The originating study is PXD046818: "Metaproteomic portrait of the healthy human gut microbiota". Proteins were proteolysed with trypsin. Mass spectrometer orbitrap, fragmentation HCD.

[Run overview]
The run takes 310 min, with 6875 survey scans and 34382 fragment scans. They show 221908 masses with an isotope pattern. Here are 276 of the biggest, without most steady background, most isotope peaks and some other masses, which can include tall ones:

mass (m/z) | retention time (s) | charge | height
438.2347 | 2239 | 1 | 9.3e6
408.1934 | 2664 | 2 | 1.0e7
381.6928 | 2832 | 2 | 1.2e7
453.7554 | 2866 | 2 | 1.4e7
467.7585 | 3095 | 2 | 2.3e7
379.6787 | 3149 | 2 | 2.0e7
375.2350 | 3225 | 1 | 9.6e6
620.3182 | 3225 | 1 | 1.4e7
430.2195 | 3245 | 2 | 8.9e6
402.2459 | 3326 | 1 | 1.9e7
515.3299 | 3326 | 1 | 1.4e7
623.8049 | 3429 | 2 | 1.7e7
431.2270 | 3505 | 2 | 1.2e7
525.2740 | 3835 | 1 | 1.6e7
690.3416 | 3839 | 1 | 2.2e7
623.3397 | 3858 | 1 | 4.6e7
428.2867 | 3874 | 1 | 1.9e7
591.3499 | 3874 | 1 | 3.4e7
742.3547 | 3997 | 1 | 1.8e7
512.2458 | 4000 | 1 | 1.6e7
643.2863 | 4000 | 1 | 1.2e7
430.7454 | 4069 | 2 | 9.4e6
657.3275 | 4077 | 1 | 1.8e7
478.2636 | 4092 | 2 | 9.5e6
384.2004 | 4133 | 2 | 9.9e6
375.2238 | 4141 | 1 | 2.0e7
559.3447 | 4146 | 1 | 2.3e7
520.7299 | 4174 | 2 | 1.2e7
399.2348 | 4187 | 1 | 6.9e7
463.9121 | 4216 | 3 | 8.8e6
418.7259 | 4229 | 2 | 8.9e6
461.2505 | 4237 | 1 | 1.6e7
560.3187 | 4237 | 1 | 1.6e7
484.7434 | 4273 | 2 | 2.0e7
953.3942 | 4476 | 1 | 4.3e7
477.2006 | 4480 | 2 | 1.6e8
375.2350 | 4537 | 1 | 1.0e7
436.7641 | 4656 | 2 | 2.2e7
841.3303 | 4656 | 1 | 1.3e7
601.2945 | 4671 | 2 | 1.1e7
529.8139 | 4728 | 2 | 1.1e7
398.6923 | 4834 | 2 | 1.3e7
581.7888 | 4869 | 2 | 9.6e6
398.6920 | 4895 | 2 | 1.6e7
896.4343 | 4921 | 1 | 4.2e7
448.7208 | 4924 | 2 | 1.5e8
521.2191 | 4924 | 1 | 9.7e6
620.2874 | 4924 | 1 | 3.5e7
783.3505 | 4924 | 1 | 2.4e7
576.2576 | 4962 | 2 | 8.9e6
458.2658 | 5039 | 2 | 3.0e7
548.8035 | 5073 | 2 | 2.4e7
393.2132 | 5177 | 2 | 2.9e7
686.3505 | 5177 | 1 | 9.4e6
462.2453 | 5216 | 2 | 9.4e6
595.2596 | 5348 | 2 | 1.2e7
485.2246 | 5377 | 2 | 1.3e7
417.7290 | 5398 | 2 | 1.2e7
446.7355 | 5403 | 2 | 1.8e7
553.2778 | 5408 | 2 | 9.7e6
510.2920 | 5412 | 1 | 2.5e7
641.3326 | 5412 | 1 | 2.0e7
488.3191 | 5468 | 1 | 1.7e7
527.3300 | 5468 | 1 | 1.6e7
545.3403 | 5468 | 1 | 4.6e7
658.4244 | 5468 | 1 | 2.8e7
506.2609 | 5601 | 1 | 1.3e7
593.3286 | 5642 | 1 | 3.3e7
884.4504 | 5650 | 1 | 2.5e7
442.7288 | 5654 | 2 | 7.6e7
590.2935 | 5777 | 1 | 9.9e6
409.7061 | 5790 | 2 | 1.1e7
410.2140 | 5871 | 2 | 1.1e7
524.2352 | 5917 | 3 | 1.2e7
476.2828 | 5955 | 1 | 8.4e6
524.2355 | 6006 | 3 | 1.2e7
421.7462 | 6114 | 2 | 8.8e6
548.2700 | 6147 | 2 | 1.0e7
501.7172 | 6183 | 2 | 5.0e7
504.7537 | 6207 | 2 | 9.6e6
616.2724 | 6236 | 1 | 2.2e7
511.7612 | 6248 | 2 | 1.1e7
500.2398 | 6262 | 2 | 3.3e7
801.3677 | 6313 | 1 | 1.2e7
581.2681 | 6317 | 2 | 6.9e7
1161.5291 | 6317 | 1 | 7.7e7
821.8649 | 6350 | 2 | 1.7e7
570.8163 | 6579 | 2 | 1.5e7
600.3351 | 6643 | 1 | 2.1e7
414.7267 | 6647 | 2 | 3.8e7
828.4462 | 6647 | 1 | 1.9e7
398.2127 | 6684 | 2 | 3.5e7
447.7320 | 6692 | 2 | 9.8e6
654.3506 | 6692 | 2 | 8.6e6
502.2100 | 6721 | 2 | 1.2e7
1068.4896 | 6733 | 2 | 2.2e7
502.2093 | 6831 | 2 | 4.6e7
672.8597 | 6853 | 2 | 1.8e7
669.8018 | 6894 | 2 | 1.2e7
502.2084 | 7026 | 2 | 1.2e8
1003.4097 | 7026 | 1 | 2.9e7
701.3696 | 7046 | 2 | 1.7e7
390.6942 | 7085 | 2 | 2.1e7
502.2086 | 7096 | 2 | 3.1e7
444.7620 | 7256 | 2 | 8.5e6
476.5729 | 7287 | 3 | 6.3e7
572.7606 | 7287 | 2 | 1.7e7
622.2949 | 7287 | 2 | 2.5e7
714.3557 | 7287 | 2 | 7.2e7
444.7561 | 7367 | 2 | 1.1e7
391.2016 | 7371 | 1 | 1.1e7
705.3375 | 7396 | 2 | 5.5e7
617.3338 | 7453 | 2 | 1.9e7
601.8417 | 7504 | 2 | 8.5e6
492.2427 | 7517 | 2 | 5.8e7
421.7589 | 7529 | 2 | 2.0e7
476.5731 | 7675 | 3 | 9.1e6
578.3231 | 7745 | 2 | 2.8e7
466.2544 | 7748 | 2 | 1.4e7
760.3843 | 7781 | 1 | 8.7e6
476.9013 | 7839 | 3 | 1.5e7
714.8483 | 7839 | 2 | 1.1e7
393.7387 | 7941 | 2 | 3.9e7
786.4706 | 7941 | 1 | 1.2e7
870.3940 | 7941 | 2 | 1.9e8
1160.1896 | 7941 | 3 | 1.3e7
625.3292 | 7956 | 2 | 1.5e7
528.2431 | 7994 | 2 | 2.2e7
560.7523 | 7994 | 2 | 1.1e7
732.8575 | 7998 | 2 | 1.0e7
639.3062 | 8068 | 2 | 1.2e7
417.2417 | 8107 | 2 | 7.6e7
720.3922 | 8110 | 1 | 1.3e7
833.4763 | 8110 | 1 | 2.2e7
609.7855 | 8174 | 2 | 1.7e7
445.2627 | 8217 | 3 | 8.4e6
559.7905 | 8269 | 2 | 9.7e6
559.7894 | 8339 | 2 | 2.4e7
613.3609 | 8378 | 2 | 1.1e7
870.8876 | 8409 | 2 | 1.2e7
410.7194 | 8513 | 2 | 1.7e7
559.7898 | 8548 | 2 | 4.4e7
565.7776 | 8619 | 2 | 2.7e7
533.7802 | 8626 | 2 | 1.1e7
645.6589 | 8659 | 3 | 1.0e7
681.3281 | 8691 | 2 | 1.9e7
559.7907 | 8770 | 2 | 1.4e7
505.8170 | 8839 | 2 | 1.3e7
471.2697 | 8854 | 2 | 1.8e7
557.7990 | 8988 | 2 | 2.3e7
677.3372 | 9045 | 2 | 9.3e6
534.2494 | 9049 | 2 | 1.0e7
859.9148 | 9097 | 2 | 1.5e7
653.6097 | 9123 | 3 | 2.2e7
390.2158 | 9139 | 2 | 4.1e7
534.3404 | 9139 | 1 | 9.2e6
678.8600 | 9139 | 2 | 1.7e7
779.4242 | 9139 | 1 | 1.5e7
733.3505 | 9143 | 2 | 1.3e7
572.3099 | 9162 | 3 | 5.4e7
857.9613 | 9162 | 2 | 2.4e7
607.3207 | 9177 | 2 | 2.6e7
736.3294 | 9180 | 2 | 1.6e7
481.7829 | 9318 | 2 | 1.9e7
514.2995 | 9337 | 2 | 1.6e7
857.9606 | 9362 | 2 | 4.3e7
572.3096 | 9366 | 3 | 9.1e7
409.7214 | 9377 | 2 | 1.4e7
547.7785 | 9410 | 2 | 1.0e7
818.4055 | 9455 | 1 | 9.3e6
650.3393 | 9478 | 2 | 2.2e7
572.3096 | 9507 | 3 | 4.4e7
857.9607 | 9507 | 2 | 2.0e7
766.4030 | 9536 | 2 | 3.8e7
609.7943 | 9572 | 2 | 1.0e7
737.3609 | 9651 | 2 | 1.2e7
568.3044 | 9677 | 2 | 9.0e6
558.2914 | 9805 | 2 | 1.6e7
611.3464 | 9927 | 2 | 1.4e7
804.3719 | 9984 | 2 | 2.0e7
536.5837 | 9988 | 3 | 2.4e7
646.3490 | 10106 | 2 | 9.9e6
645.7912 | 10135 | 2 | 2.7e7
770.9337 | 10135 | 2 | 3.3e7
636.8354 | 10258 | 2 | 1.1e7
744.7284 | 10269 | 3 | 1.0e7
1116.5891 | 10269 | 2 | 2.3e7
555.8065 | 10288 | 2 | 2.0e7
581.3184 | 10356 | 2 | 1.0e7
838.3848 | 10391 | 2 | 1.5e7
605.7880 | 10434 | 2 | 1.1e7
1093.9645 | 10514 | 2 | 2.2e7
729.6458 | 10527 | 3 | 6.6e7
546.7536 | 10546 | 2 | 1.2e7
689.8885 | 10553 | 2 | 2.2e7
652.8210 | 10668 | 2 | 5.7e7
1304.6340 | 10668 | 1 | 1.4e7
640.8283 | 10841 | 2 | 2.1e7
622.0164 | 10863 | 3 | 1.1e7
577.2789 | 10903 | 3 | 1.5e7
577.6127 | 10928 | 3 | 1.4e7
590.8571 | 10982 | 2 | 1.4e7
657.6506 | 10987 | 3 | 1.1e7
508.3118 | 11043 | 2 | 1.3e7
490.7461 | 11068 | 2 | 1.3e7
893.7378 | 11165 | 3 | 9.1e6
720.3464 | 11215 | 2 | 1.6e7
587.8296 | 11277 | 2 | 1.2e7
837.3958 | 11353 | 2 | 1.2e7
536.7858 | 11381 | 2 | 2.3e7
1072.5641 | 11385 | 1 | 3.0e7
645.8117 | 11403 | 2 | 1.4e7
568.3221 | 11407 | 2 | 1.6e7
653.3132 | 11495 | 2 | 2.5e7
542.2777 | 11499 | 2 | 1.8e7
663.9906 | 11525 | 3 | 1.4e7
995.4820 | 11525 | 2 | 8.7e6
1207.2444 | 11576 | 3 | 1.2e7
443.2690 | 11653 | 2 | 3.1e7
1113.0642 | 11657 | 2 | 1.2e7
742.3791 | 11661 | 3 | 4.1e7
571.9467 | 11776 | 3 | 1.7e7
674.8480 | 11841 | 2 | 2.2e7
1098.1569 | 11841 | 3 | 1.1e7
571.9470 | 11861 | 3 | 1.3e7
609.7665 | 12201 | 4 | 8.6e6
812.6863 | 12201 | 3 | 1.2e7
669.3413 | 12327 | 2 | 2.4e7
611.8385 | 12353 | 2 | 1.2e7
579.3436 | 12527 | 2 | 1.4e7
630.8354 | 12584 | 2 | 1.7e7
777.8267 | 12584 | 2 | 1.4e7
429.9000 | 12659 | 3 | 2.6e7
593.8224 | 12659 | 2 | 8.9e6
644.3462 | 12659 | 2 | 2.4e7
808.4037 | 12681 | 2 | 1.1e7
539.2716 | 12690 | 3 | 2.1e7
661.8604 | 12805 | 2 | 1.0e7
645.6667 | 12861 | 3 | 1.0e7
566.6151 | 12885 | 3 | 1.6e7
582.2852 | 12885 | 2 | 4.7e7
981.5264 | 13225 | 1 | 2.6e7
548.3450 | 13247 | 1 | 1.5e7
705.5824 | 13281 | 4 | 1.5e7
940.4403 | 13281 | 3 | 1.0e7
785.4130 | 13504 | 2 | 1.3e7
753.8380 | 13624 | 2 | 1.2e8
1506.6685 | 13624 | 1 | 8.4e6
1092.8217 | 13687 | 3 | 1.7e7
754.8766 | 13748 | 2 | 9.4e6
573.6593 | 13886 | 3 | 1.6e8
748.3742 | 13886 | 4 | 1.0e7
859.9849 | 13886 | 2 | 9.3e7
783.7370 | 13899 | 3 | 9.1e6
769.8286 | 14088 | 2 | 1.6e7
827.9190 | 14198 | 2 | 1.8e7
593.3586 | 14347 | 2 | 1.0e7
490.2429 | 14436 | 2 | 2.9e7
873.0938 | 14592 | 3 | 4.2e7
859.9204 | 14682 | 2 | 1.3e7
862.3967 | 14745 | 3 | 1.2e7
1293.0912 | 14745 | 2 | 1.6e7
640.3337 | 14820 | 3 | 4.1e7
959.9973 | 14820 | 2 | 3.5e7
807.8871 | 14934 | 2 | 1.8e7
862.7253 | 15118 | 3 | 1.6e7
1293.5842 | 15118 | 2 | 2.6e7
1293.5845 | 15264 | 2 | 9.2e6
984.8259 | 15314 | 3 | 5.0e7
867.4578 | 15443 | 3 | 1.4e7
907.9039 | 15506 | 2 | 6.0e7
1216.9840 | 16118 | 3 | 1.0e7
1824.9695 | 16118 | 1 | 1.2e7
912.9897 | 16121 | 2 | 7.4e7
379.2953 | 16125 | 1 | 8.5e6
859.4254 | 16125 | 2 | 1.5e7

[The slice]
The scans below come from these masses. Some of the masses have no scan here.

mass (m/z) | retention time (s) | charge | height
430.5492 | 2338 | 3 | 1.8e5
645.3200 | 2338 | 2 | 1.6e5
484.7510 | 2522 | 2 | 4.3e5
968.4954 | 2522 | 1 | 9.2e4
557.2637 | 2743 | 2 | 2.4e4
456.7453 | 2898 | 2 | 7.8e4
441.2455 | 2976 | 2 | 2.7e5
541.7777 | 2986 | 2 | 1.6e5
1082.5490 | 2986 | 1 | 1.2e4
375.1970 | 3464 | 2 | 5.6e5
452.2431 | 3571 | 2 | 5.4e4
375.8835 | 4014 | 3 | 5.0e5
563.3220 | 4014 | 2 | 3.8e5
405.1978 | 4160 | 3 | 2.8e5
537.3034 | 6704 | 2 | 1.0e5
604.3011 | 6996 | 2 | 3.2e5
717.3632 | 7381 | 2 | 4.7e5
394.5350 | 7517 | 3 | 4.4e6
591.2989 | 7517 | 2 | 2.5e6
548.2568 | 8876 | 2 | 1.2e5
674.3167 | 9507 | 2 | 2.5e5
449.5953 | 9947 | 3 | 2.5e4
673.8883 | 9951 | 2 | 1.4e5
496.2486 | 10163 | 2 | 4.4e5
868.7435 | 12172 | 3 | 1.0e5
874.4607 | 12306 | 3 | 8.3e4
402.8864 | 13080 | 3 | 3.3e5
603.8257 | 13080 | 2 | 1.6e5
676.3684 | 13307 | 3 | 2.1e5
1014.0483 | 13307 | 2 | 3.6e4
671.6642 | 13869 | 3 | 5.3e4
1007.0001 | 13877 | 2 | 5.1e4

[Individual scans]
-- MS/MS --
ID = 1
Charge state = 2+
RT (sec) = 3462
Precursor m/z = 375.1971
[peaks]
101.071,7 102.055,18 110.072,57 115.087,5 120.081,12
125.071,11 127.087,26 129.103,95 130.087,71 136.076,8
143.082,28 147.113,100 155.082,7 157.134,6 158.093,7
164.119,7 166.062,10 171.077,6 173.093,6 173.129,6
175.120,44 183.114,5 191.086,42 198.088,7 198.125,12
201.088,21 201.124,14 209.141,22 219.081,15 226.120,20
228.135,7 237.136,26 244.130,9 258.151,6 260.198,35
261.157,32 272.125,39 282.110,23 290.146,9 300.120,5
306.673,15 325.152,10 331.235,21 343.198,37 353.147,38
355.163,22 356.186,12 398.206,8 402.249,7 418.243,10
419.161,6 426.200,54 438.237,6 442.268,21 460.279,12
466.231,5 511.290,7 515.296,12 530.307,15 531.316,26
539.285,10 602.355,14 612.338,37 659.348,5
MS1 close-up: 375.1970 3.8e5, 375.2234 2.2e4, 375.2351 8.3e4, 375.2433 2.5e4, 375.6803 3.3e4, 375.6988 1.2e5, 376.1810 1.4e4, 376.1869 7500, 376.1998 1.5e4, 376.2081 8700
Hits:
#1 M[+15.9949]AAEALK | 99%
Fragment matches: y(1) = 147.11, y(2) = 260.20, y(3) = 331.24, y(4) = 460.28, y(5) = 531.32, y(6) = 602.36, b(2) = 219.08, b(4) = 419.16, y(1)-H2O = 129.10, y(1)-NH3 = 130.09, y(4)-H2O = 442.27, b(2)-CH4SO = 155.08, b(3)-CH4SO = 226.12, b(4)-CH4SO = 355.16, b(5)-CH4SO = 426.20, b(6)-CH4SO = 539.29, a(2) = 191.09, parent-CH4SO++ = 343.20, internal AAE = 272.13, imm E = 102.06

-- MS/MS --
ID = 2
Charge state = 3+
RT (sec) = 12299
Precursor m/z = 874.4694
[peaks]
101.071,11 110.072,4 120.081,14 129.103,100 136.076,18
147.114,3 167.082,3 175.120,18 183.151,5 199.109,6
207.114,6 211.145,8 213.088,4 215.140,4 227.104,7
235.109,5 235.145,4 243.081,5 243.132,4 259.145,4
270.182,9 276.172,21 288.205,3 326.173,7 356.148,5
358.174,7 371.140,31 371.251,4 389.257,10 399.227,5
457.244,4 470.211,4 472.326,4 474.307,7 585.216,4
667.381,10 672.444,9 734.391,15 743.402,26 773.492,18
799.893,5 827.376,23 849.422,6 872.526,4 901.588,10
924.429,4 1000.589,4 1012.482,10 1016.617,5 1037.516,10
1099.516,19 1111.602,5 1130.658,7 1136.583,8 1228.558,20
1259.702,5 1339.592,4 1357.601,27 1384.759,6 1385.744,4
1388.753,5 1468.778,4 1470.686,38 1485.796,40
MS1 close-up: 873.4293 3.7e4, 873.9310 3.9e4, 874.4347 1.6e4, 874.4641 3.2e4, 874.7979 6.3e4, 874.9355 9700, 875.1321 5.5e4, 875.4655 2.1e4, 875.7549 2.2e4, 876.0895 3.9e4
Hits:
#1 [-17.0265]-QMQVGGKDPLVPEENDKTTVIALR | 90%
Fragment matches: y(1) = 175.12, y(2) = 288.21, y(4) = 472.33, y(6) = 672.44, y(7) = 773.49, y(8) = 901.59, y(9) = 1016.62, y(10) = 1130.66, y(11) = 1259.70, y(12) = 1388.75, y(13) = 1485.80, y(13)++ = 743.40, b(2) = 243.08, b(3) = 371.14, b(4) = 470.21, b(8) = 827.38, b(9) = 924.43, b(10) = 1037.52, b(11) = 1136.58, y(13)-NH3 = 1468.78, y(13)-H2O++ = 734.39, internal DPL = 326.17, internal PEE = 356.15, internal NDK = 358.17, internal PEEND = 585.22, imm Q = 101.07

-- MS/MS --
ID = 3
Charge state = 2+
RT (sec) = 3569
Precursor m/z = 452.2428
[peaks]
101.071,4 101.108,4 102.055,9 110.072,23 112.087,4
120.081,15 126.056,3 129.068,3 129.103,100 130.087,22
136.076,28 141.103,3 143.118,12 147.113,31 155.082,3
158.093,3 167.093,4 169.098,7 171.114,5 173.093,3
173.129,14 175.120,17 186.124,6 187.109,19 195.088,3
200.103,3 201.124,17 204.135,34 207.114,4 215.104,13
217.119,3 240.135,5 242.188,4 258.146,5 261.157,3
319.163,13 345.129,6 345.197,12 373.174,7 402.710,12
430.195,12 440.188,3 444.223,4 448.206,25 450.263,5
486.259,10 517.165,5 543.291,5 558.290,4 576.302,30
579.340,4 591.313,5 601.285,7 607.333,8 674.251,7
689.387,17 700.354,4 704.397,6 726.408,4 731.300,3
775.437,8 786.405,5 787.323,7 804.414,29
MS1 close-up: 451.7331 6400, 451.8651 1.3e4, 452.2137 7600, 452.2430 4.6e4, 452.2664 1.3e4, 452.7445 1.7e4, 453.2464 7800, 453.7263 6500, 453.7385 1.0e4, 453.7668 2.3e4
Hits:
#1 VDLKEDGK | 99%
Fragment matches: y(1) = 147.11, y(2) = 204.14, y(3) = 319.16, y(4) = 448.21, y(5) = 576.30, y(6) = 689.39, y(6)++ = 345.20, y(7) = 804.41, y(7)++ = 402.71, b(2) = 215.10, b(6) = 700.35, y(1)-H2O = 129.10, y(1)-NH3 = 130.09, y(2)-H2O = 186.12, y(4)-H2O = 430.20, y(5)-H2O = 558.29, y(7)-H2O = 786.41, a(2) = 187.11, internal KED = 373.17, internal DLKE = 486.26, imm K = 101.11, imm E = 102.06

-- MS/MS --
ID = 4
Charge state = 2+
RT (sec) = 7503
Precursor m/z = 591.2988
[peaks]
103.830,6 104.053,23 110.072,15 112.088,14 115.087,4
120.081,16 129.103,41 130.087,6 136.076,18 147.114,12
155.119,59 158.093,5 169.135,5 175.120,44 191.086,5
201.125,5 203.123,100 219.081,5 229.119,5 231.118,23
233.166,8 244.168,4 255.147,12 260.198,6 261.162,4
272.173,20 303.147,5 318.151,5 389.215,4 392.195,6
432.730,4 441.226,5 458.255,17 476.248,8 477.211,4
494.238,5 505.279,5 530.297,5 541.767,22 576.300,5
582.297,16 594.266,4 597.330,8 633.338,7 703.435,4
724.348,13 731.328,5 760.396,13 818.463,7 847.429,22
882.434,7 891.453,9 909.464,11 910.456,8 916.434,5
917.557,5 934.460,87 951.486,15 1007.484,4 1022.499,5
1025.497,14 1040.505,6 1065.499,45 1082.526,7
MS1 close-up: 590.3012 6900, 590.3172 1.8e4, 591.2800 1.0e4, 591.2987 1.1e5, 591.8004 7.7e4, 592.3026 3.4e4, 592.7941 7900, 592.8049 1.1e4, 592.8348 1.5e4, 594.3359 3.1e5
Hits:
#1 VMSSYRWPR | 99%
Fragment matches: y(1) = 175.12, y(2) = 272.17, y(3) = 458.26, y(5)++ = 389.22, y(6)++ = 432.73, y(7) = 951.49, y(7)++ = 476.25, y(8) = 1082.53, y(8)++ = 541.77, b(2) = 231.12, b(3) = 318.15, b(6) = 724.35, b(8) = 1007.48, y(1)-NH3 = 158.09, y(2)-NH3 = 255.15, y(3)-NH3 = 441.23, y(4)-NH3 = 597.33, y(5)-NH3 = 760.40, y(6)-NH3 = 847.43, y(7)-NH3 = 934.46, y(8)-NH3 = 1065.50, a(2) = 203.12, parent-H2O++ = 582.30, internal MS-CO = 191.09, internal MS = 219.08, internal SSYR = 494.24, imm M = 104.05, imm R-NH3 = 112.09, imm Y = 136.08

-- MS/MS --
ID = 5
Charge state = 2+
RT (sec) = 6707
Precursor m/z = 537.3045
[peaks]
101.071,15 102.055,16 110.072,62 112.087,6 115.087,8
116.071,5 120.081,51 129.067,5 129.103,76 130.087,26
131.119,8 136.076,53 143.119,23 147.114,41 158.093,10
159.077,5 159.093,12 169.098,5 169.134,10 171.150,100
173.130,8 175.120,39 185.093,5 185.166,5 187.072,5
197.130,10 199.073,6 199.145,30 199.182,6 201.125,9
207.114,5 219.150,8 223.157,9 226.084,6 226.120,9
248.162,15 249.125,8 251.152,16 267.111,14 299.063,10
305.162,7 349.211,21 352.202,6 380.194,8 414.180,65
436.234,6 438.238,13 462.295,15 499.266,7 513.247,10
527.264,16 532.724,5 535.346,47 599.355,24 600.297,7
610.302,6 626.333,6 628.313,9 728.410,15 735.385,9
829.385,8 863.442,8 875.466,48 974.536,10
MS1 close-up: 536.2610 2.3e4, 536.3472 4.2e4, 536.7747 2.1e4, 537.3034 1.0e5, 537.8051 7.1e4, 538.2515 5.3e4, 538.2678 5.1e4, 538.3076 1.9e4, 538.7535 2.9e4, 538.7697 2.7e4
Hits:
#1 VVFEHITTK | 99%
Fragment matches: y(1) = 147.11, y(2) = 248.16, y(3) = 349.21, y(4) = 462.30, y(5) = 599.36, y(7) = 875.47, y(7)++ = 438.24, y(8) = 974.54, b(2) = 199.15, y(1)-H2O = 129.10, y(1)-NH3 = 130.09, a(2) = 171.15, internal HIT = 352.20, internal EHI = 380.19, internal FEH = 414.18, internal VFEH = 513.25, internal FEHI = 527.26, imm E = 102.06, imm H = 110.07, imm F = 120.08

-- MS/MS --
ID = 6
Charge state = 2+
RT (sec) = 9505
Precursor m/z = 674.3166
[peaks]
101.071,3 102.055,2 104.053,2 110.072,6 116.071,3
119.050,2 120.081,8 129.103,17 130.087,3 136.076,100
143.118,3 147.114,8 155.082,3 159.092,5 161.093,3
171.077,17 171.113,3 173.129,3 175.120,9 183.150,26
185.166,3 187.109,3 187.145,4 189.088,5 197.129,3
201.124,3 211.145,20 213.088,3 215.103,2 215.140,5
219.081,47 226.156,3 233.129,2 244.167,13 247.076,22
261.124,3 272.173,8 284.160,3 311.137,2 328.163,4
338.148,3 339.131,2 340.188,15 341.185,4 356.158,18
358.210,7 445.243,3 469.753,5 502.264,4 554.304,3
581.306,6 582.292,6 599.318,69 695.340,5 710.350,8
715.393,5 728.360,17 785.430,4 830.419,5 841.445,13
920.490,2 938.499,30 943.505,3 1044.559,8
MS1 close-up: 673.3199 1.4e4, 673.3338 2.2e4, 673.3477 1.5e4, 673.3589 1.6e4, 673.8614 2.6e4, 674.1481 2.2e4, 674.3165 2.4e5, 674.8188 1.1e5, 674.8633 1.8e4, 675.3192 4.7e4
Hits:
#1 DMYPLEPGSNPK | 99%
Fragment matches: y(1) = 147.11, y(2) = 244.17, y(3) = 358.21, y(4) = 445.24, y(5) = 502.26, y(6) = 599.32, y(7) = 728.36, y(8) = 841.45, y(9) = 938.50, y(9)++ = 469.75, b(2) = 247.08, y(1)-H2O = 129.10, y(1)-NH3 = 130.09, y(2)-H2O = 226.16, y(3)-NH3 = 341.19, y(6)-H2O = 581.31, y(6)-NH3 = 582.29, y(7)-H2O = 710.35, y(9)-H2O = 920.49, a(2) = 219.08, internal PG = 155.08, internal PL-CO = 183.15, internal PL = 211.15, internal YP-CO = 233.13, internal YP = 261.12, internal PLE = 340.19, internal PGSN = 356.16, imm E = 102.06, imm M = 104.05, imm Y = 136.08

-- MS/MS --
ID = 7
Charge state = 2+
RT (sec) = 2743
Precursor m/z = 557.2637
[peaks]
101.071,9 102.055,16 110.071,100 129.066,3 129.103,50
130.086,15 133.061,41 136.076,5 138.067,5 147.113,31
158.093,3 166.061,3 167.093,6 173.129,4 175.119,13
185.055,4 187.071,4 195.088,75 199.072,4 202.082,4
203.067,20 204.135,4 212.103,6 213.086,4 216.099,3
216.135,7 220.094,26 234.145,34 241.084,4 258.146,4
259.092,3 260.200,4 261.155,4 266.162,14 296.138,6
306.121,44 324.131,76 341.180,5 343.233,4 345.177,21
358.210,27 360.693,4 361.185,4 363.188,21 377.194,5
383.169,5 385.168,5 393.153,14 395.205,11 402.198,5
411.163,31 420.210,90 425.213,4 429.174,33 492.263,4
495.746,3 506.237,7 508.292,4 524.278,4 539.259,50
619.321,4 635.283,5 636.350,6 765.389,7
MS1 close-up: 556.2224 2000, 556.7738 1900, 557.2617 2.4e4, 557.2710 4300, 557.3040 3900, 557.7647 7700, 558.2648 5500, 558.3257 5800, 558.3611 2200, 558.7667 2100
Hits:
#1 HKELQEESN | 99%
Fragment matches: y(1) = 133.06, y(2) = 220.09, b(2) = 266.16, b(3) = 395.21, b(4) = 508.29, b(5) = 636.35, b(6) = 765.39, y(2)-H2O = 202.08, y(2)-NH3 = 203.07, b(3)-H2O = 377.19, b(5)-NH3 = 619.32, imm Q = 101.07, imm E = 102.06, imm H = 110.07

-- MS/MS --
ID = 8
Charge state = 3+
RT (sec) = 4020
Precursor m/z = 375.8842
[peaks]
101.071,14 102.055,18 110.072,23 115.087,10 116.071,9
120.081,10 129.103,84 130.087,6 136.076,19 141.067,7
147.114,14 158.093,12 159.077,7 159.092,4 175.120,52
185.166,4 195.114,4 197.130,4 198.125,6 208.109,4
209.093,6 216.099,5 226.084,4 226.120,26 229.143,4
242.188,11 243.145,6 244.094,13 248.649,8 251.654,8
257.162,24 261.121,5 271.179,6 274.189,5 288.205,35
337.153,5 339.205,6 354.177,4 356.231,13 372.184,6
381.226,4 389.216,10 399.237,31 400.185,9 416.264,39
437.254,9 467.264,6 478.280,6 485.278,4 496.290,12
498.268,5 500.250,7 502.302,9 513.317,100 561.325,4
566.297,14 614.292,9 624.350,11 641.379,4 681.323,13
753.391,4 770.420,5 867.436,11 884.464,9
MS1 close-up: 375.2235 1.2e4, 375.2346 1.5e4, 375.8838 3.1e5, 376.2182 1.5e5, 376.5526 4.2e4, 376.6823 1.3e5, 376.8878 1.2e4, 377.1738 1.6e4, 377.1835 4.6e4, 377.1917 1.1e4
Hits:
#1 LKNEQPQIR | 98%
Fragment matches: y(1) = 175.12, y(2) = 288.21, y(3) = 416.26, y(4) = 513.32, y(4)++ = 257.16, y(5) = 641.38, y(6) = 770.42, y(7) = 884.46, b(2) = 242.19, b(3) = 356.23, b(4) = 485.28, y(1)-NH3 = 158.09, y(2)-NH3 = 271.18, y(3)-NH3 = 399.24, y(4)-NH3 = 496.29, y(4)-NH3++ = 248.65, y(5)-NH3 = 624.35, y(6)-NH3 = 753.39, y(7)-NH3 = 867.44, y(8)-NH3++ = 498.27, b(3)-NH3 = 339.21, b(4)-H2O = 467.26, internal QP-CO = 198.13, internal NE-CO = 216.10, internal NE-H2O = 226.08, internal QP = 226.12, internal KN = 243.15, internal NE = 244.09, internal QPQ = 354.18, internal KNEQ = 500.25, imm Q = 101.07, imm E = 102.06

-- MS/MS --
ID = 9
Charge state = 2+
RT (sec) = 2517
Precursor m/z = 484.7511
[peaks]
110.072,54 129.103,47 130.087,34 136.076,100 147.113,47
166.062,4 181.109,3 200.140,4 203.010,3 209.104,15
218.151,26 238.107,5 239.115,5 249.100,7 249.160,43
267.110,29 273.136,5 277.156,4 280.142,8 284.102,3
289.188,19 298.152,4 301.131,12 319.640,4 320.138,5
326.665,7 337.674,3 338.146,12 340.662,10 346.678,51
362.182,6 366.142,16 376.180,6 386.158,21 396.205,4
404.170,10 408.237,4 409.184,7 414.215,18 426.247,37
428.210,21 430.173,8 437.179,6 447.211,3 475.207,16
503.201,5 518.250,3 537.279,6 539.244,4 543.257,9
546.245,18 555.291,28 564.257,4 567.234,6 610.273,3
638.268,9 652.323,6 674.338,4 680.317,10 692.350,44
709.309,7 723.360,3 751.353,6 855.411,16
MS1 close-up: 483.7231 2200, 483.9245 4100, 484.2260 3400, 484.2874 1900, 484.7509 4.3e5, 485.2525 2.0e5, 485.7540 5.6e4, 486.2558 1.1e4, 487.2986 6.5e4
Hits:
#1 LYHEHAAK | 99%
Fragment matches: y(1) = 147.11, y(2) = 218.15, y(3) = 289.19, y(4) = 426.25, y(5) = 555.29, y(6) = 692.35, y(6)++ = 346.68, y(7) = 855.41, y(7)++ = 428.21, b(2) = 277.16, b(3) = 414.22, b(4) = 543.26, b(5) = 680.32, b(5)++ = 340.66, b(6) = 751.35, b(6)++ = 376.18, y(1)-H2O = 129.10, y(1)-NH3 = 130.09, y(2)-H2O = 200.14, y(4)-H2O = 408.24, y(5)-H2O = 537.28, y(6)-H2O = 674.34, y(6)-H2O++ = 337.67, b(3)-H2O = 396.21, a(2) = 249.16, a(5) = 652.32, a(6) = 723.36, internal HA-CO = 181.11, internal HA = 209.10, internal HE-CO = 239.12, internal HE-H2O = 249.10, internal HE = 267.11, internal YH-CO = 273.14, internal HAA = 280.14, internal YH = 301.13, internal EHA-H2O = 320.14, internal EHA = 338.15, internal HEH-H2O = 386.16, internal HEH = 404.17, internal EHAA = 409.18, internal YHE = 430.17, internal HEHA = 475.21, internal YHEH = 567.23, imm H = 110.07, imm Y = 136.08

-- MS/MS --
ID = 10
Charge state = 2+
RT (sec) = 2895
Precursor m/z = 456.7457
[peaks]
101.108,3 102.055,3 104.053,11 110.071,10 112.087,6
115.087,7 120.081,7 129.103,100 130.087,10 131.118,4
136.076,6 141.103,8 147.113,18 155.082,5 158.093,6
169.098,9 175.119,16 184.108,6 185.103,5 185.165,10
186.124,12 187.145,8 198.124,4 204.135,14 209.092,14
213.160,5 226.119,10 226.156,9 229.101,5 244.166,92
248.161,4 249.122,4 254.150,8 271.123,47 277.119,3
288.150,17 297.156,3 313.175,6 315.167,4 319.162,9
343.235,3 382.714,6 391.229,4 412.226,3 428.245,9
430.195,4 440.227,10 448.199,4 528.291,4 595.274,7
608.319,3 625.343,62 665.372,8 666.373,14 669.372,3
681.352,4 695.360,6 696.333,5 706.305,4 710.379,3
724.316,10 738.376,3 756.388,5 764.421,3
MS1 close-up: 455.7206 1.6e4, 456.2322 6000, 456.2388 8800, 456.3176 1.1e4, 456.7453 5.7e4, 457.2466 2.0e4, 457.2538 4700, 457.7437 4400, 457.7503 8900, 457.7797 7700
Hits:
#1 MRPAPQGR | 95%
Fragment matches: y(1) = 175.12, y(5) = 528.29, y(6) = 625.34, y(6)++ = 313.18, y(7)++ = 391.23, b(2) = 288.15, b(6) = 681.35, b(7) = 738.38, y(1)-NH3 = 158.09, y(4)-NH3 = 440.23, y(6)-NH3 = 608.32, y(7)-NH3 = 764.42, y(7)-NH3++ = 382.71, b(2)-NH3 = 271.12, a(7) = 710.38, internal APQ = 297.16, imm M = 104.05, imm R-NH3 = 112.09

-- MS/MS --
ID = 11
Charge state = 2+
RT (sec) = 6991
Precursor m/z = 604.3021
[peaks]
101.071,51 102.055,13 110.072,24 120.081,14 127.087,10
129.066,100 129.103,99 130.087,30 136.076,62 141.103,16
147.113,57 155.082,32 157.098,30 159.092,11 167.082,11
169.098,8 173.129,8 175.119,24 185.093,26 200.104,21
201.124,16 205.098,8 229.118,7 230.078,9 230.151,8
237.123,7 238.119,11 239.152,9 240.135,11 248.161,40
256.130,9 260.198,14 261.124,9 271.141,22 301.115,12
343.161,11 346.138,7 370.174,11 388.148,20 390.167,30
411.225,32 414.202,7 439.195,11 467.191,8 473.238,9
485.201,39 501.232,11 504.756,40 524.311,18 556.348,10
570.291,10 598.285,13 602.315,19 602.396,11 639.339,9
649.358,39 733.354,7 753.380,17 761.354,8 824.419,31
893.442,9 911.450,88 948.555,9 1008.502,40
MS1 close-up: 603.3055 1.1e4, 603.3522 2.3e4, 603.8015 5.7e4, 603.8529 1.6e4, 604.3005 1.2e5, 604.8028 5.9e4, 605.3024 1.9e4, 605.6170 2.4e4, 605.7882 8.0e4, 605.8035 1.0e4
Hits:
#1 GAAPSANDLYTK | 99%
Fragment matches: y(1) = 147.11, y(2) = 248.16, y(3) = 411.23, y(4) = 524.31, y(5) = 639.34, y(6) = 753.38, y(7) = 824.42, y(8) = 911.45, y(9) = 1008.50, y(9)++ = 504.76, b(2) = 129.07, b(3) = 200.10, y(1)-H2O = 129.10, y(1)-NH3 = 130.09, y(2)-H2O = 230.15, y(8)-H2O = 893.44, a(2) = 101.07, internal AP-CO = 141.10, internal PS-CO = 157.10, internal PS-H2O = 167.08, internal AP = 169.10, internal PS = 185.09, internal DL-CO = 201.12, internal DL = 229.12, internal ND = 230.08, internal APS-H2O = 238.12, internal AAP = 240.14, internal APS = 256.13, internal AND = 301.12, internal NDL = 343.16, internal PSAN = 370.17, internal SAND = 388.15, internal ANDL = 414.20, internal PSAND = 485.20, internal PSANDL = 598.29, imm Y = 136.08

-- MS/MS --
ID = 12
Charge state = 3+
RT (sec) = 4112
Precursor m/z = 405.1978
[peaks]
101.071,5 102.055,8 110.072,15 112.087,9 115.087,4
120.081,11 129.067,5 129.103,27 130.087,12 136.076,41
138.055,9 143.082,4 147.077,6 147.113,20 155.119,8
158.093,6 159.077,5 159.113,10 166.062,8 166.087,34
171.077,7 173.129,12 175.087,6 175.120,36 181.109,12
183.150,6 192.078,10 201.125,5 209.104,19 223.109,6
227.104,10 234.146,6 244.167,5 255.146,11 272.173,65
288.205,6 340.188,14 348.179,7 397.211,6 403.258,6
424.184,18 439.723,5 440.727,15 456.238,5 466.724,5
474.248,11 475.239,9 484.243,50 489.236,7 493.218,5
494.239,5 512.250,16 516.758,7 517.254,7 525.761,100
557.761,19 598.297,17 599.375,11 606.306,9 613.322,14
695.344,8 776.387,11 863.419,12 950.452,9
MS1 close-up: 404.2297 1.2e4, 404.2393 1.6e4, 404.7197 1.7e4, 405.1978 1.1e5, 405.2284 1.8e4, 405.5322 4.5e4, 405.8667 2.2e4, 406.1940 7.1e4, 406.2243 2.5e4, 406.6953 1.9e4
Relative to scan 4, this peptide measures about 31.99 Da heavier. The peaks in common include scan 4's y(1) and y(2). Shifted by that mass, divided by the ion's charge: scan 4's y(8)++ to 557.76.
Hits:
#1 VM[+15.9949]SSYRW[+15.9949]PR | 75%
#2 something unlisted | 25%
Fragment matches: y(1) = 175.12, y(2) = 272.17, y(3) = 474.25, y(5)++ = 397.21, y(6)++ = 440.73, y(7)++ = 484.24, y(8)++ = 557.76, y(1)-NH3 = 158.09, y(2)-NH3 = 255.15, y(3)-H2O = 456.24, y(4)-NH3 = 613.32, y(5)-NH3 = 776.39, y(6)-NH3 = 863.42, y(7)-NH3 = 950.45, y(7)-H2O++ = 475.24, y(8)-CH4SO++ = 525.76, internal SSYR = 494.24, imm R-NH3 = 112.09, imm Y = 136.08

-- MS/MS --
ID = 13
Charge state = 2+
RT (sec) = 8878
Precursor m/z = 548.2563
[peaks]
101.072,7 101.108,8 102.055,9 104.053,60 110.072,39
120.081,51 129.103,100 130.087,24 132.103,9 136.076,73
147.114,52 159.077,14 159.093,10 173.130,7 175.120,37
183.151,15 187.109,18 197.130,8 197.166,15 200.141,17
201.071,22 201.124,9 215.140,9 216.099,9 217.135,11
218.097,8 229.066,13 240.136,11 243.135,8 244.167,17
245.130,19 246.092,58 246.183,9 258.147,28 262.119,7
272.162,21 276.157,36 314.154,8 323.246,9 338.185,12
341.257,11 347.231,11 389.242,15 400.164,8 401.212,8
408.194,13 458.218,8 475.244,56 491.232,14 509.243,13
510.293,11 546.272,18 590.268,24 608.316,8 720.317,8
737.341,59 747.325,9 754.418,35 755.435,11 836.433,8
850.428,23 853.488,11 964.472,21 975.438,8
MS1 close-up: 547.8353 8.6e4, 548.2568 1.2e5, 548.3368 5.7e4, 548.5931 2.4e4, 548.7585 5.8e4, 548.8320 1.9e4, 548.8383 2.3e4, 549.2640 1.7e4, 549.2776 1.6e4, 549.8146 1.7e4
Hits:
#1 MNIFDHYR | 99%
Fragment matches: y(1) = 175.12, y(2) = 338.19, y(3) = 475.24, y(4) = 590.27, y(5) = 737.34, y(6) = 850.43, y(7) = 964.47, b(2) = 246.09, y(3)-NH3 = 458.22, y(5)-NH3 = 720.32, b(2)-NH3 = 229.07, a(2) = 218.10, internal FDH = 400.16, imm M = 104.05, imm H = 110.07, imm F = 120.08, imm Y = 136.08

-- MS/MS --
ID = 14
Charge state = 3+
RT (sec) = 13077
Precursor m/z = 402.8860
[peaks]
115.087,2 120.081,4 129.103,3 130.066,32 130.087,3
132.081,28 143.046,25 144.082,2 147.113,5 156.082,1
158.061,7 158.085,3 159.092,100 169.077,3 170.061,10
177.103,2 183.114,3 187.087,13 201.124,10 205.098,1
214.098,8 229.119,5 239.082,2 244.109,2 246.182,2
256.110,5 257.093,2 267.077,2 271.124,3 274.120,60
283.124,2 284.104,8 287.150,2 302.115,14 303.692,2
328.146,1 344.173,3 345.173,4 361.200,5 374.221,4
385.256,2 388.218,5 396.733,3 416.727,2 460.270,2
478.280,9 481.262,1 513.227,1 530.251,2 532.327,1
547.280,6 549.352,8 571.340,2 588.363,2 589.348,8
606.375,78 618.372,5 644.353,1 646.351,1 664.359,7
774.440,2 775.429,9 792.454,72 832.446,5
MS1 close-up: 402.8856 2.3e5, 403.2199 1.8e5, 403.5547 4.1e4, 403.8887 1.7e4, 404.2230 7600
Hits:
#1 IDWWGFRVK | 99%
Fragment matches: y(1) = 147.11, y(2) = 246.18, y(4) = 549.35, y(5) = 606.38, y(5)++ = 303.69, y(6) = 792.45, y(6)++ = 396.73, y(8)++ = 547.28, b(2) = 229.12, y(1)-H2O = 129.10, y(1)-NH3 = 130.09, y(3)-NH3 = 385.26, y(4)-NH3 = 532.33, y(5)-NH3 = 589.35, y(6)-NH3 = 775.43, y(6)-NH3++ = 388.22, y(7)-NH3++ = 481.26, a(2) = 201.12, internal GF-CO = 177.10, internal GF = 205.10, internal WG = 244.11, internal DW-CO = 274.12, internal DW = 302.12, internal GFR = 361.20, internal GFRV = 460.27, imm F = 120.08, imm W = 159.09

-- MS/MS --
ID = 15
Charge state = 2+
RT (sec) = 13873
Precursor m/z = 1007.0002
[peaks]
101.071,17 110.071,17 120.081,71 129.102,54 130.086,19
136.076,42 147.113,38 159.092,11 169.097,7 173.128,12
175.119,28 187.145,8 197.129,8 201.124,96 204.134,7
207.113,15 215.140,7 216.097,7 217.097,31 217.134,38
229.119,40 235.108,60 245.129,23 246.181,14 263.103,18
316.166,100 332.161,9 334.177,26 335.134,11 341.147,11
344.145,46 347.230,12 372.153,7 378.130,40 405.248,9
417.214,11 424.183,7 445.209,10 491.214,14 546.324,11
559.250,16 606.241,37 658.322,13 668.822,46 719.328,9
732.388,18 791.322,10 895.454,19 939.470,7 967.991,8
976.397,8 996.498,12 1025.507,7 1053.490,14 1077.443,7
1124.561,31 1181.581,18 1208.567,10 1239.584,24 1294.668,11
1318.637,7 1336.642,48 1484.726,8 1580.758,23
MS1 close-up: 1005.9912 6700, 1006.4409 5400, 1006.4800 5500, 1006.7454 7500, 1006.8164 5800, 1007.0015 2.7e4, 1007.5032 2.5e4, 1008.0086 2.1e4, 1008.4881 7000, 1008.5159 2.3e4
Hits:
#1 DIDFDIIKNDNDTFTVK | 99%
Fragment matches: y(1) = 147.11, y(2) = 246.18, y(3) = 347.23, y(9) = 1053.49, y(10) = 1181.58, y(11) = 1294.67, b(2) = 229.12, b(3) = 344.15, b(4) = 491.21, b(5) = 606.24, b(6) = 719.33, y(1)-H2O = 129.10, y(1)-NH3 = 130.09, a(2) = 201.12, internal DFD = 378.13, imm F = 120.08

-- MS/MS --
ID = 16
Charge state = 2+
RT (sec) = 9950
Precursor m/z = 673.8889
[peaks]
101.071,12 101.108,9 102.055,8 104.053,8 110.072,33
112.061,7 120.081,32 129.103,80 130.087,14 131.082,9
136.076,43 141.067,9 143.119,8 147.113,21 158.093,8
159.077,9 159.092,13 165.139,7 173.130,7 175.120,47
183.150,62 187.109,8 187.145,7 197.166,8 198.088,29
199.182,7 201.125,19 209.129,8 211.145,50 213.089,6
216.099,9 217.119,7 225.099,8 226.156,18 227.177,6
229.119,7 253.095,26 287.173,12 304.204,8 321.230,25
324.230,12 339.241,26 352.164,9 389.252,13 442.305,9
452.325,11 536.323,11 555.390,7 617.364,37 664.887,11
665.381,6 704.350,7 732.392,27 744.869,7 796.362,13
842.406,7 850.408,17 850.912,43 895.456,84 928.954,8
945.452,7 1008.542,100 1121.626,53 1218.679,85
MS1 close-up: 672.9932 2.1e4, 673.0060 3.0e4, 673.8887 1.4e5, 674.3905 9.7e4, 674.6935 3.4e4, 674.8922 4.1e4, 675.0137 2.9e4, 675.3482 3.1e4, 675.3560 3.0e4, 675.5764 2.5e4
Hits:
#1 KPIIYDVETLR | 99%
Fragment matches: y(1) = 175.12, y(3) = 389.25, y(5) = 617.36, y(6) = 732.39, y(7) = 895.46, y(8) = 1008.54, y(9) = 1121.63, y(10) = 1218.68, b(2) = 226.16, b(3) = 339.24, b(4) = 452.33, y(1)-NH3 = 158.09, b(2)-NH3 = 209.13, b(3)-H2O = 321.23, a(1) = 101.11, parent-H2O++ = 664.89, parent-NH3++ = 665.38, internal PI-CO = 183.15, internal II-CO = 199.18, internal VE-CO = 201.13, internal PI = 211.15, internal II = 227.18, internal VE = 229.12, internal PII = 324.23, imm E = 102.06, imm Y = 136.08

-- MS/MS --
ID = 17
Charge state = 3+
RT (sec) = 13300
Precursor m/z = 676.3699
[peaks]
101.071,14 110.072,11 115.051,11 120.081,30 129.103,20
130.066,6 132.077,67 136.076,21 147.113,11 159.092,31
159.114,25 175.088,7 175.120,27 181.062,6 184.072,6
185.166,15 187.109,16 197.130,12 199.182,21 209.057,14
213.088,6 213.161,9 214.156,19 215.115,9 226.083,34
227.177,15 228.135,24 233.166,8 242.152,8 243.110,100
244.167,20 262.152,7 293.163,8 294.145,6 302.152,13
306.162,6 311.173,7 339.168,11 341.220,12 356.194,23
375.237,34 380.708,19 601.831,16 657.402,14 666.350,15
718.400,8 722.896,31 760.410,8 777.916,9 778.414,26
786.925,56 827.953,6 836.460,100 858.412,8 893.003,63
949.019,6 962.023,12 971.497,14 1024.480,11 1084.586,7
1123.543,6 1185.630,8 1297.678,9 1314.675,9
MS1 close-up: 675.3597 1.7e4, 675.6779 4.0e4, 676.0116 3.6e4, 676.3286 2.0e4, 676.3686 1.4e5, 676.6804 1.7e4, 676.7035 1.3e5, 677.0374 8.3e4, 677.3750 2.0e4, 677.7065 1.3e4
Hits:
#1 NQIVQLETILDRNDISR | 99%
Fragment matches: y(1) = 175.12, y(2) = 262.15, y(3) = 375.24, y(6) = 760.41, y(6)++ = 380.71, y(10)++ = 601.83, y(11)++ = 666.35, y(12)++ = 722.90, y(13)++ = 786.93, y(14)++ = 836.46, y(15)++ = 893.00, b(2) = 243.11, b(3) = 356.19, y(5)-NH3++ = 294.15, y(7)-NH3 = 858.41, y(8)-NH3 = 971.50, y(9)-NH3 = 1084.59, y(10)-NH3 = 1185.63, y(11)-NH3 = 1314.68, y(13)-H2O++ = 777.92, y(13)-NH3++ = 778.41, y(14)-NH3++ = 827.95, b(2)-NH3 = 226.08, b(3)-NH3 = 339.17, a(2) = 215.12, internal IV-CO = 185.17, internal IL-CO = 199.18, internal IV = 213.16, internal QI-CO = 214.16, internal IL = 227.18, internal VQ = 228.14, internal QI = 242.15, internal QIV = 341.22, imm Q = 101.07

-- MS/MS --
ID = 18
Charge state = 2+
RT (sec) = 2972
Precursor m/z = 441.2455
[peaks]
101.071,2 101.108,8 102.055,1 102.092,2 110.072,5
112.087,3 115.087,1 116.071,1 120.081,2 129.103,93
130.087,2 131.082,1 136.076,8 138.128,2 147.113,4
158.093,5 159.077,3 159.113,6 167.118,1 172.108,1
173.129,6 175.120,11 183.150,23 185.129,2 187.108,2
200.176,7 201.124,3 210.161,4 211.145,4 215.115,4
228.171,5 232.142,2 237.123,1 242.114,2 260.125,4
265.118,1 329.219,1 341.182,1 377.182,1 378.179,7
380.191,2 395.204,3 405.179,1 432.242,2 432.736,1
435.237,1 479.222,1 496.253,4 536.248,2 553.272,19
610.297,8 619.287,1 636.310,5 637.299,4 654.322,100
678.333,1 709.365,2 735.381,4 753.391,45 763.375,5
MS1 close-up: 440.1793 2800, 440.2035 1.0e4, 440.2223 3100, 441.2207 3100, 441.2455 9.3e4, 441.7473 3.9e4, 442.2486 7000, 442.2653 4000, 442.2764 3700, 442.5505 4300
Hits:
#1 KVTGTYGR | 99%
Fragment matches: y(1) = 175.12, y(2) = 232.14, y(3) = 395.20, y(4) = 496.25, y(5) = 553.27, y(6) = 654.32, y(7) = 753.39, b(2) = 228.17, b(3) = 329.22, y(1)-NH3 = 158.09, y(2)-NH3 = 215.12, y(3)-NH3 = 378.18, y(4)-NH3 = 479.22, y(5)-NH3 = 536.25, y(6)-H2O = 636.31, y(6)-NH3 = 637.30, y(7)-H2O = 735.38, b(2)-H2O = 210.16, b(2)-NH3 = 211.15, a(1) = 101.11, a(2) = 200.18, parent-H2O++ = 432.24, parent-NH3++ = 432.74, internal TG-CO = 131.08, internal TG = 159.08, internal VT-CO = 173.13, internal VT = 201.12, internal TY-CO = 237.12, internal TGT-H2O = 242.11, internal TGT = 260.13, internal TY = 265.12, imm R-NH3 = 112.09, imm Y = 136.08

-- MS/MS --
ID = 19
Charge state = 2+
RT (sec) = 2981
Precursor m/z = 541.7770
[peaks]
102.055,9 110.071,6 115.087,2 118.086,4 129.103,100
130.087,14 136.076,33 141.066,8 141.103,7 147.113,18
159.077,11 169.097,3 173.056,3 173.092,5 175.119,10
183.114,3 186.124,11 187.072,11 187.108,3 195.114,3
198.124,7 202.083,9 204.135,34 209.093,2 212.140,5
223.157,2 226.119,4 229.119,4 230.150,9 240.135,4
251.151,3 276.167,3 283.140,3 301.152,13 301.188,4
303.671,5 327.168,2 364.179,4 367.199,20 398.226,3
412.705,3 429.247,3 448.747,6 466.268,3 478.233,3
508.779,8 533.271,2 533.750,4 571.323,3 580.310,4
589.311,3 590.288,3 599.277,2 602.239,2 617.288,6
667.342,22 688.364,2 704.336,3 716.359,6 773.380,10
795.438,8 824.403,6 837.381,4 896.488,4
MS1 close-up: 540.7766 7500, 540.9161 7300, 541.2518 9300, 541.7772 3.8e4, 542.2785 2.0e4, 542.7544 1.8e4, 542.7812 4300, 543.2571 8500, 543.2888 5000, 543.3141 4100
Hits:
#1 ADTKSNVYGK | 99%
Fragment matches: y(1) = 147.11, y(2) = 204.14, y(3) = 367.20, y(4) = 466.27, y(5) = 580.31, y(6) = 667.34, y(7) = 795.44, y(7)++ = 398.23, y(8) = 896.49, y(8)++ = 448.75, b(2) = 187.07, b(6) = 617.29, b(7) = 716.36, y(1)-H2O = 129.10, y(1)-NH3 = 130.09, y(2)-H2O = 186.12, y(2)-NH3 = 187.11, b(6)-H2O = 599.28, a(2) = 159.08, a(7) = 688.36, parent-NH3++ = 533.27, internal SN = 202.08, internal TK-H2O = 212.14, internal TK = 230.15, internal SNV-H2O = 283.14, internal SNV = 301.15, internal KSNV = 429.25, imm Y = 136.08

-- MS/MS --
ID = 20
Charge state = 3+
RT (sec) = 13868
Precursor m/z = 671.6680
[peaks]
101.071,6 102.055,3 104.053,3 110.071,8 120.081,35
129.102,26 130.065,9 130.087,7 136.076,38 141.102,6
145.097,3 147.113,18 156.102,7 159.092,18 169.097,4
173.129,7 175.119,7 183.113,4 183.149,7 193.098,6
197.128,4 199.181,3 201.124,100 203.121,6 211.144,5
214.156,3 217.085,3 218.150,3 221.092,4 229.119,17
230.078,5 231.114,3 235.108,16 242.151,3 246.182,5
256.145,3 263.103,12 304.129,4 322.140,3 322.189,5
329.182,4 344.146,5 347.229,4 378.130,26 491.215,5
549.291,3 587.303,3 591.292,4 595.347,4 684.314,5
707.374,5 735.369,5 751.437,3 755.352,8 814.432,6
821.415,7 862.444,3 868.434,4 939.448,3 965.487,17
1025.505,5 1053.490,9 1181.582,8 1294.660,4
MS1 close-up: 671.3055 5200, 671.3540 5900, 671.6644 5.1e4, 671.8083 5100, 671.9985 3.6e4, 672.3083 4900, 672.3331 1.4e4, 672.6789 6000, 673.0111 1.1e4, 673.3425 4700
Same neutral mass as scan 15, in a different charge state and at about the same time. Shared peaks include scan 15's b(3), b(4), y(1), y(2), y(3), y(9), y(10) and y(11).
Hits:
#1 DIDFDIIKNDNDTFTVK | 99%
Fragment matches: y(1) = 147.11, y(2) = 246.18, y(3) = 347.23, y(5) = 595.35, y(8) = 939.45, y(9) = 1053.49, y(10) = 1181.58, y(10)++ = 591.29, y(11) = 1294.66, b(2) = 229.12, b(3) = 344.15, b(4) = 491.22, y(1)-H2O = 129.10, y(1)-NH3 = 130.09, a(2) = 201.12, internal DFD = 378.13, imm F = 120.08

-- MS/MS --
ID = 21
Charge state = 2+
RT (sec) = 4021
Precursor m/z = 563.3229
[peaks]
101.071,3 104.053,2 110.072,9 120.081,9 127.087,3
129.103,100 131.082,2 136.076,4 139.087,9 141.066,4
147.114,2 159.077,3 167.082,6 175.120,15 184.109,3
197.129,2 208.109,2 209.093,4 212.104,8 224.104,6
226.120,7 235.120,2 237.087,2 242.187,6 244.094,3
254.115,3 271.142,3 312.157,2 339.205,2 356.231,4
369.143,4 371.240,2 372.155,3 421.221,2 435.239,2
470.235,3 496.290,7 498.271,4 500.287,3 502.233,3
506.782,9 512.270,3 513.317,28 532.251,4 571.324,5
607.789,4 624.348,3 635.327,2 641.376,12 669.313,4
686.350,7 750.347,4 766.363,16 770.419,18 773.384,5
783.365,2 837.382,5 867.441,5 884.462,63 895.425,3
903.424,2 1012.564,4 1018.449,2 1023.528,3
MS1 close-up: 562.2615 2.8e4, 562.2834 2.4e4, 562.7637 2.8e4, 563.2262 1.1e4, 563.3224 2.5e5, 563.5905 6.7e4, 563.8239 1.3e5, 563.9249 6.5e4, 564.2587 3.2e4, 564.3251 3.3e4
The same neutral mass as scan 8, in a different charge state and at about the same time. Recurring here: that scan's b(2), b(3), y(1), y(4), y(5), y(6) and y(7).
Hits:
#1 LKNEQPQIR | 99%
Fragment matches: y(1) = 175.12, y(4) = 513.32, y(5) = 641.38, y(6) = 770.42, y(7) = 884.46, y(8) = 1012.56, y(8)++ = 506.78, b(2) = 242.19, b(3) = 356.23, y(4)-NH3 = 496.29, y(5)-NH3 = 624.35, y(7)-NH3 = 867.44, y(8)-NH3++ = 498.27, b(3)-NH3 = 339.21, internal NEQ = 372.16, imm Q = 101.07
Probably co-isolated: GTAMNPVDHPHGGGEGR/3 at m/z 563.59, with b(2) = 159.08, y(6) = 532.25, y(7) = 669.31, y(8) = 766.36, y(9) = 903.42, y(10) = 1018.45

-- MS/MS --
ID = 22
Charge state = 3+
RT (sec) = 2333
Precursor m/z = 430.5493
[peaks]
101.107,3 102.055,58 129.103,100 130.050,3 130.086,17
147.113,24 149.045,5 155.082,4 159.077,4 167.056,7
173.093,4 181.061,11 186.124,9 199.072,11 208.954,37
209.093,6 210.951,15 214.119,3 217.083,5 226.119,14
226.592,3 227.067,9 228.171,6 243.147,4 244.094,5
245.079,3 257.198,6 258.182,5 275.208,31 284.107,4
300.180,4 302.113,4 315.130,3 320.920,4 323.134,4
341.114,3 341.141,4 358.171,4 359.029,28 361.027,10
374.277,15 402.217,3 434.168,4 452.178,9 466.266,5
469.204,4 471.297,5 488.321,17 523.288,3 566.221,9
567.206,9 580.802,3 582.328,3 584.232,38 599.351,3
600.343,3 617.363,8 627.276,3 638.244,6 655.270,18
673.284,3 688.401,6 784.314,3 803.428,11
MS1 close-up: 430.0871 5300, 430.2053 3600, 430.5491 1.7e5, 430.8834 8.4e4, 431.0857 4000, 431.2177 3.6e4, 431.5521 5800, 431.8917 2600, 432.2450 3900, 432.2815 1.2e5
Hits:
#1 EDNKDAENVKK | 99%
Fragment matches: y(1) = 147.11, y(2) = 275.21, y(3) = 374.28, y(4) = 488.32, y(5) = 617.36, y(6) = 688.40, y(7) = 803.43, y(7)++ = 402.22, y(8)++ = 466.27, y(9)++ = 523.29, y(10)++ = 580.80, b(2) = 245.08, b(6) = 673.28, y(1)-H2O = 129.10, y(1)-NH3 = 130.09, y(2)-H2O = 257.20, y(2)-NH3 = 258.18, y(4)-NH3 = 471.30, y(5)-H2O = 599.35, y(5)-NH3 = 600.34, y(5)-H2O++ = 300.18, b(2)-H2O = 227.07, b(3)-H2O = 341.11, b(4)-H2O = 469.20, b(5)-H2O = 584.23, b(6)-H2O = 655.27, b(7)-H2O = 784.31, a(1) = 102.06, a(2) = 217.08, internal NV-CO = 186.12, internal NV = 214.12, internal VK = 228.17, internal NK = 243.15, internal EN = 244.09, internal AEN = 315.13, internal DNK = 358.17, imm K = 101.11

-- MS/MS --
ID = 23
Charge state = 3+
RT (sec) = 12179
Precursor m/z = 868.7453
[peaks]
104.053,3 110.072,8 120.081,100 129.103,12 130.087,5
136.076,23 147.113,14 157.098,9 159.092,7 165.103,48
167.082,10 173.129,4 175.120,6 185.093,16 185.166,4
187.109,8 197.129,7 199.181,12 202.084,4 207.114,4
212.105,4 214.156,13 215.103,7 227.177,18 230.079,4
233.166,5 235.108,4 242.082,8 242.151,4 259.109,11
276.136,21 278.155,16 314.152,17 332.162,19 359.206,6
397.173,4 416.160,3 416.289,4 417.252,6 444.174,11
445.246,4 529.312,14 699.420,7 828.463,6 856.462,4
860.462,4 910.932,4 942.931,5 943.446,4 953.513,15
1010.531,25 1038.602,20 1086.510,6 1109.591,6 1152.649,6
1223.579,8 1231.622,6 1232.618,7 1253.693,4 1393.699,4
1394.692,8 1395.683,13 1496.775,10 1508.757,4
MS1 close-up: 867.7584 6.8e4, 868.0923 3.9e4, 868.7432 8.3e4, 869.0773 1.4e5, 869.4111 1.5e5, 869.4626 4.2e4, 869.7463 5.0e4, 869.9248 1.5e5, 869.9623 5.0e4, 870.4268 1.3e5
Hits:
#1 FQPSFIGM[+15.9949]ESAGIHETTYNSIMK | 90%
Fragment matches: y(1) = 147.11, y(2) = 278.16, y(9) = 1086.51, y(10) = 1223.58, y(17)++ = 942.93, b(2) = 276.14, y(1)-H2O = 129.10, y(1)-NH3 = 130.09, y(17)-CH4SO++ = 910.93, b(2)-NH3 = 259.11, internal AGI = 242.15, internal PSF-H2O = 314.15, internal PSF = 332.16, internal PSFI = 445.25, imm M = 104.05, imm H = 110.07, imm F = 120.08, imm Y = 136.08

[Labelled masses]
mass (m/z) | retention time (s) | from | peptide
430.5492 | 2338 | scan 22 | EDNKDAENVKK
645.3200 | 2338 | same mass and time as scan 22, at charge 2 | EDNKDAENVKK
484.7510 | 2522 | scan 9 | LYHEHAAK
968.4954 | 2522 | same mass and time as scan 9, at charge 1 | LYHEHAAK
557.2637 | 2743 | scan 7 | HKELQEESN
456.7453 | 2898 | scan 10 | MRPAPQGR
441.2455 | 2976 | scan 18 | KVTGTYGR
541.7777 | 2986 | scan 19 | ADTKSNVYGK
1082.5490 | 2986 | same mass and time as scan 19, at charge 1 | ADTKSNVYGK
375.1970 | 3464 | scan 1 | M[+15.9949]AAEALK
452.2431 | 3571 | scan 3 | VDLKEDGK
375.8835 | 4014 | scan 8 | LKNEQPQIR
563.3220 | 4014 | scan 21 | LKNEQPQIR
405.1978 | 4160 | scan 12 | VM[+15.9949]SSYRW[+15.9949]PR (uncertain)
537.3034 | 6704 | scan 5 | VVFEHITTK
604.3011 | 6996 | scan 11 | GAAPSANDLYTK
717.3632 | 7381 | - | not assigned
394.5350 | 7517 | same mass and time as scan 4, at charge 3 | VMSSYRWPR
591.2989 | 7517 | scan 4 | VMSSYRWPR
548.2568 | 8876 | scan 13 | MNIFDHYR
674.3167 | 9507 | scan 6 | DMYPLEPGSNPK
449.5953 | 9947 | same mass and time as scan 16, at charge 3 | KPIIYDVETLR
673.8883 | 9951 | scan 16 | KPIIYDVETLR
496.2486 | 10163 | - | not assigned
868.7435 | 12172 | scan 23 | FQPSFIGM[+15.9949]ESAGIHETTYNSIMK
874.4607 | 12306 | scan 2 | [-17.0265]-QMQVGGKDPLVPEENDKTTVIALR
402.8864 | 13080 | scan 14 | IDWWGFRVK
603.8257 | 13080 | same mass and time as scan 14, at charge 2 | IDWWGFRVK
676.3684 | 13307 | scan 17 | NQIVQLETILDRNDISR
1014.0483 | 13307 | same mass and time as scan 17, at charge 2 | NQIVQLETILDRNDISR
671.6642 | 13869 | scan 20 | DIDFDIIKNDNDTFTVK
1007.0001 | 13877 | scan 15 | DIDFDIIKNDNDTFTVK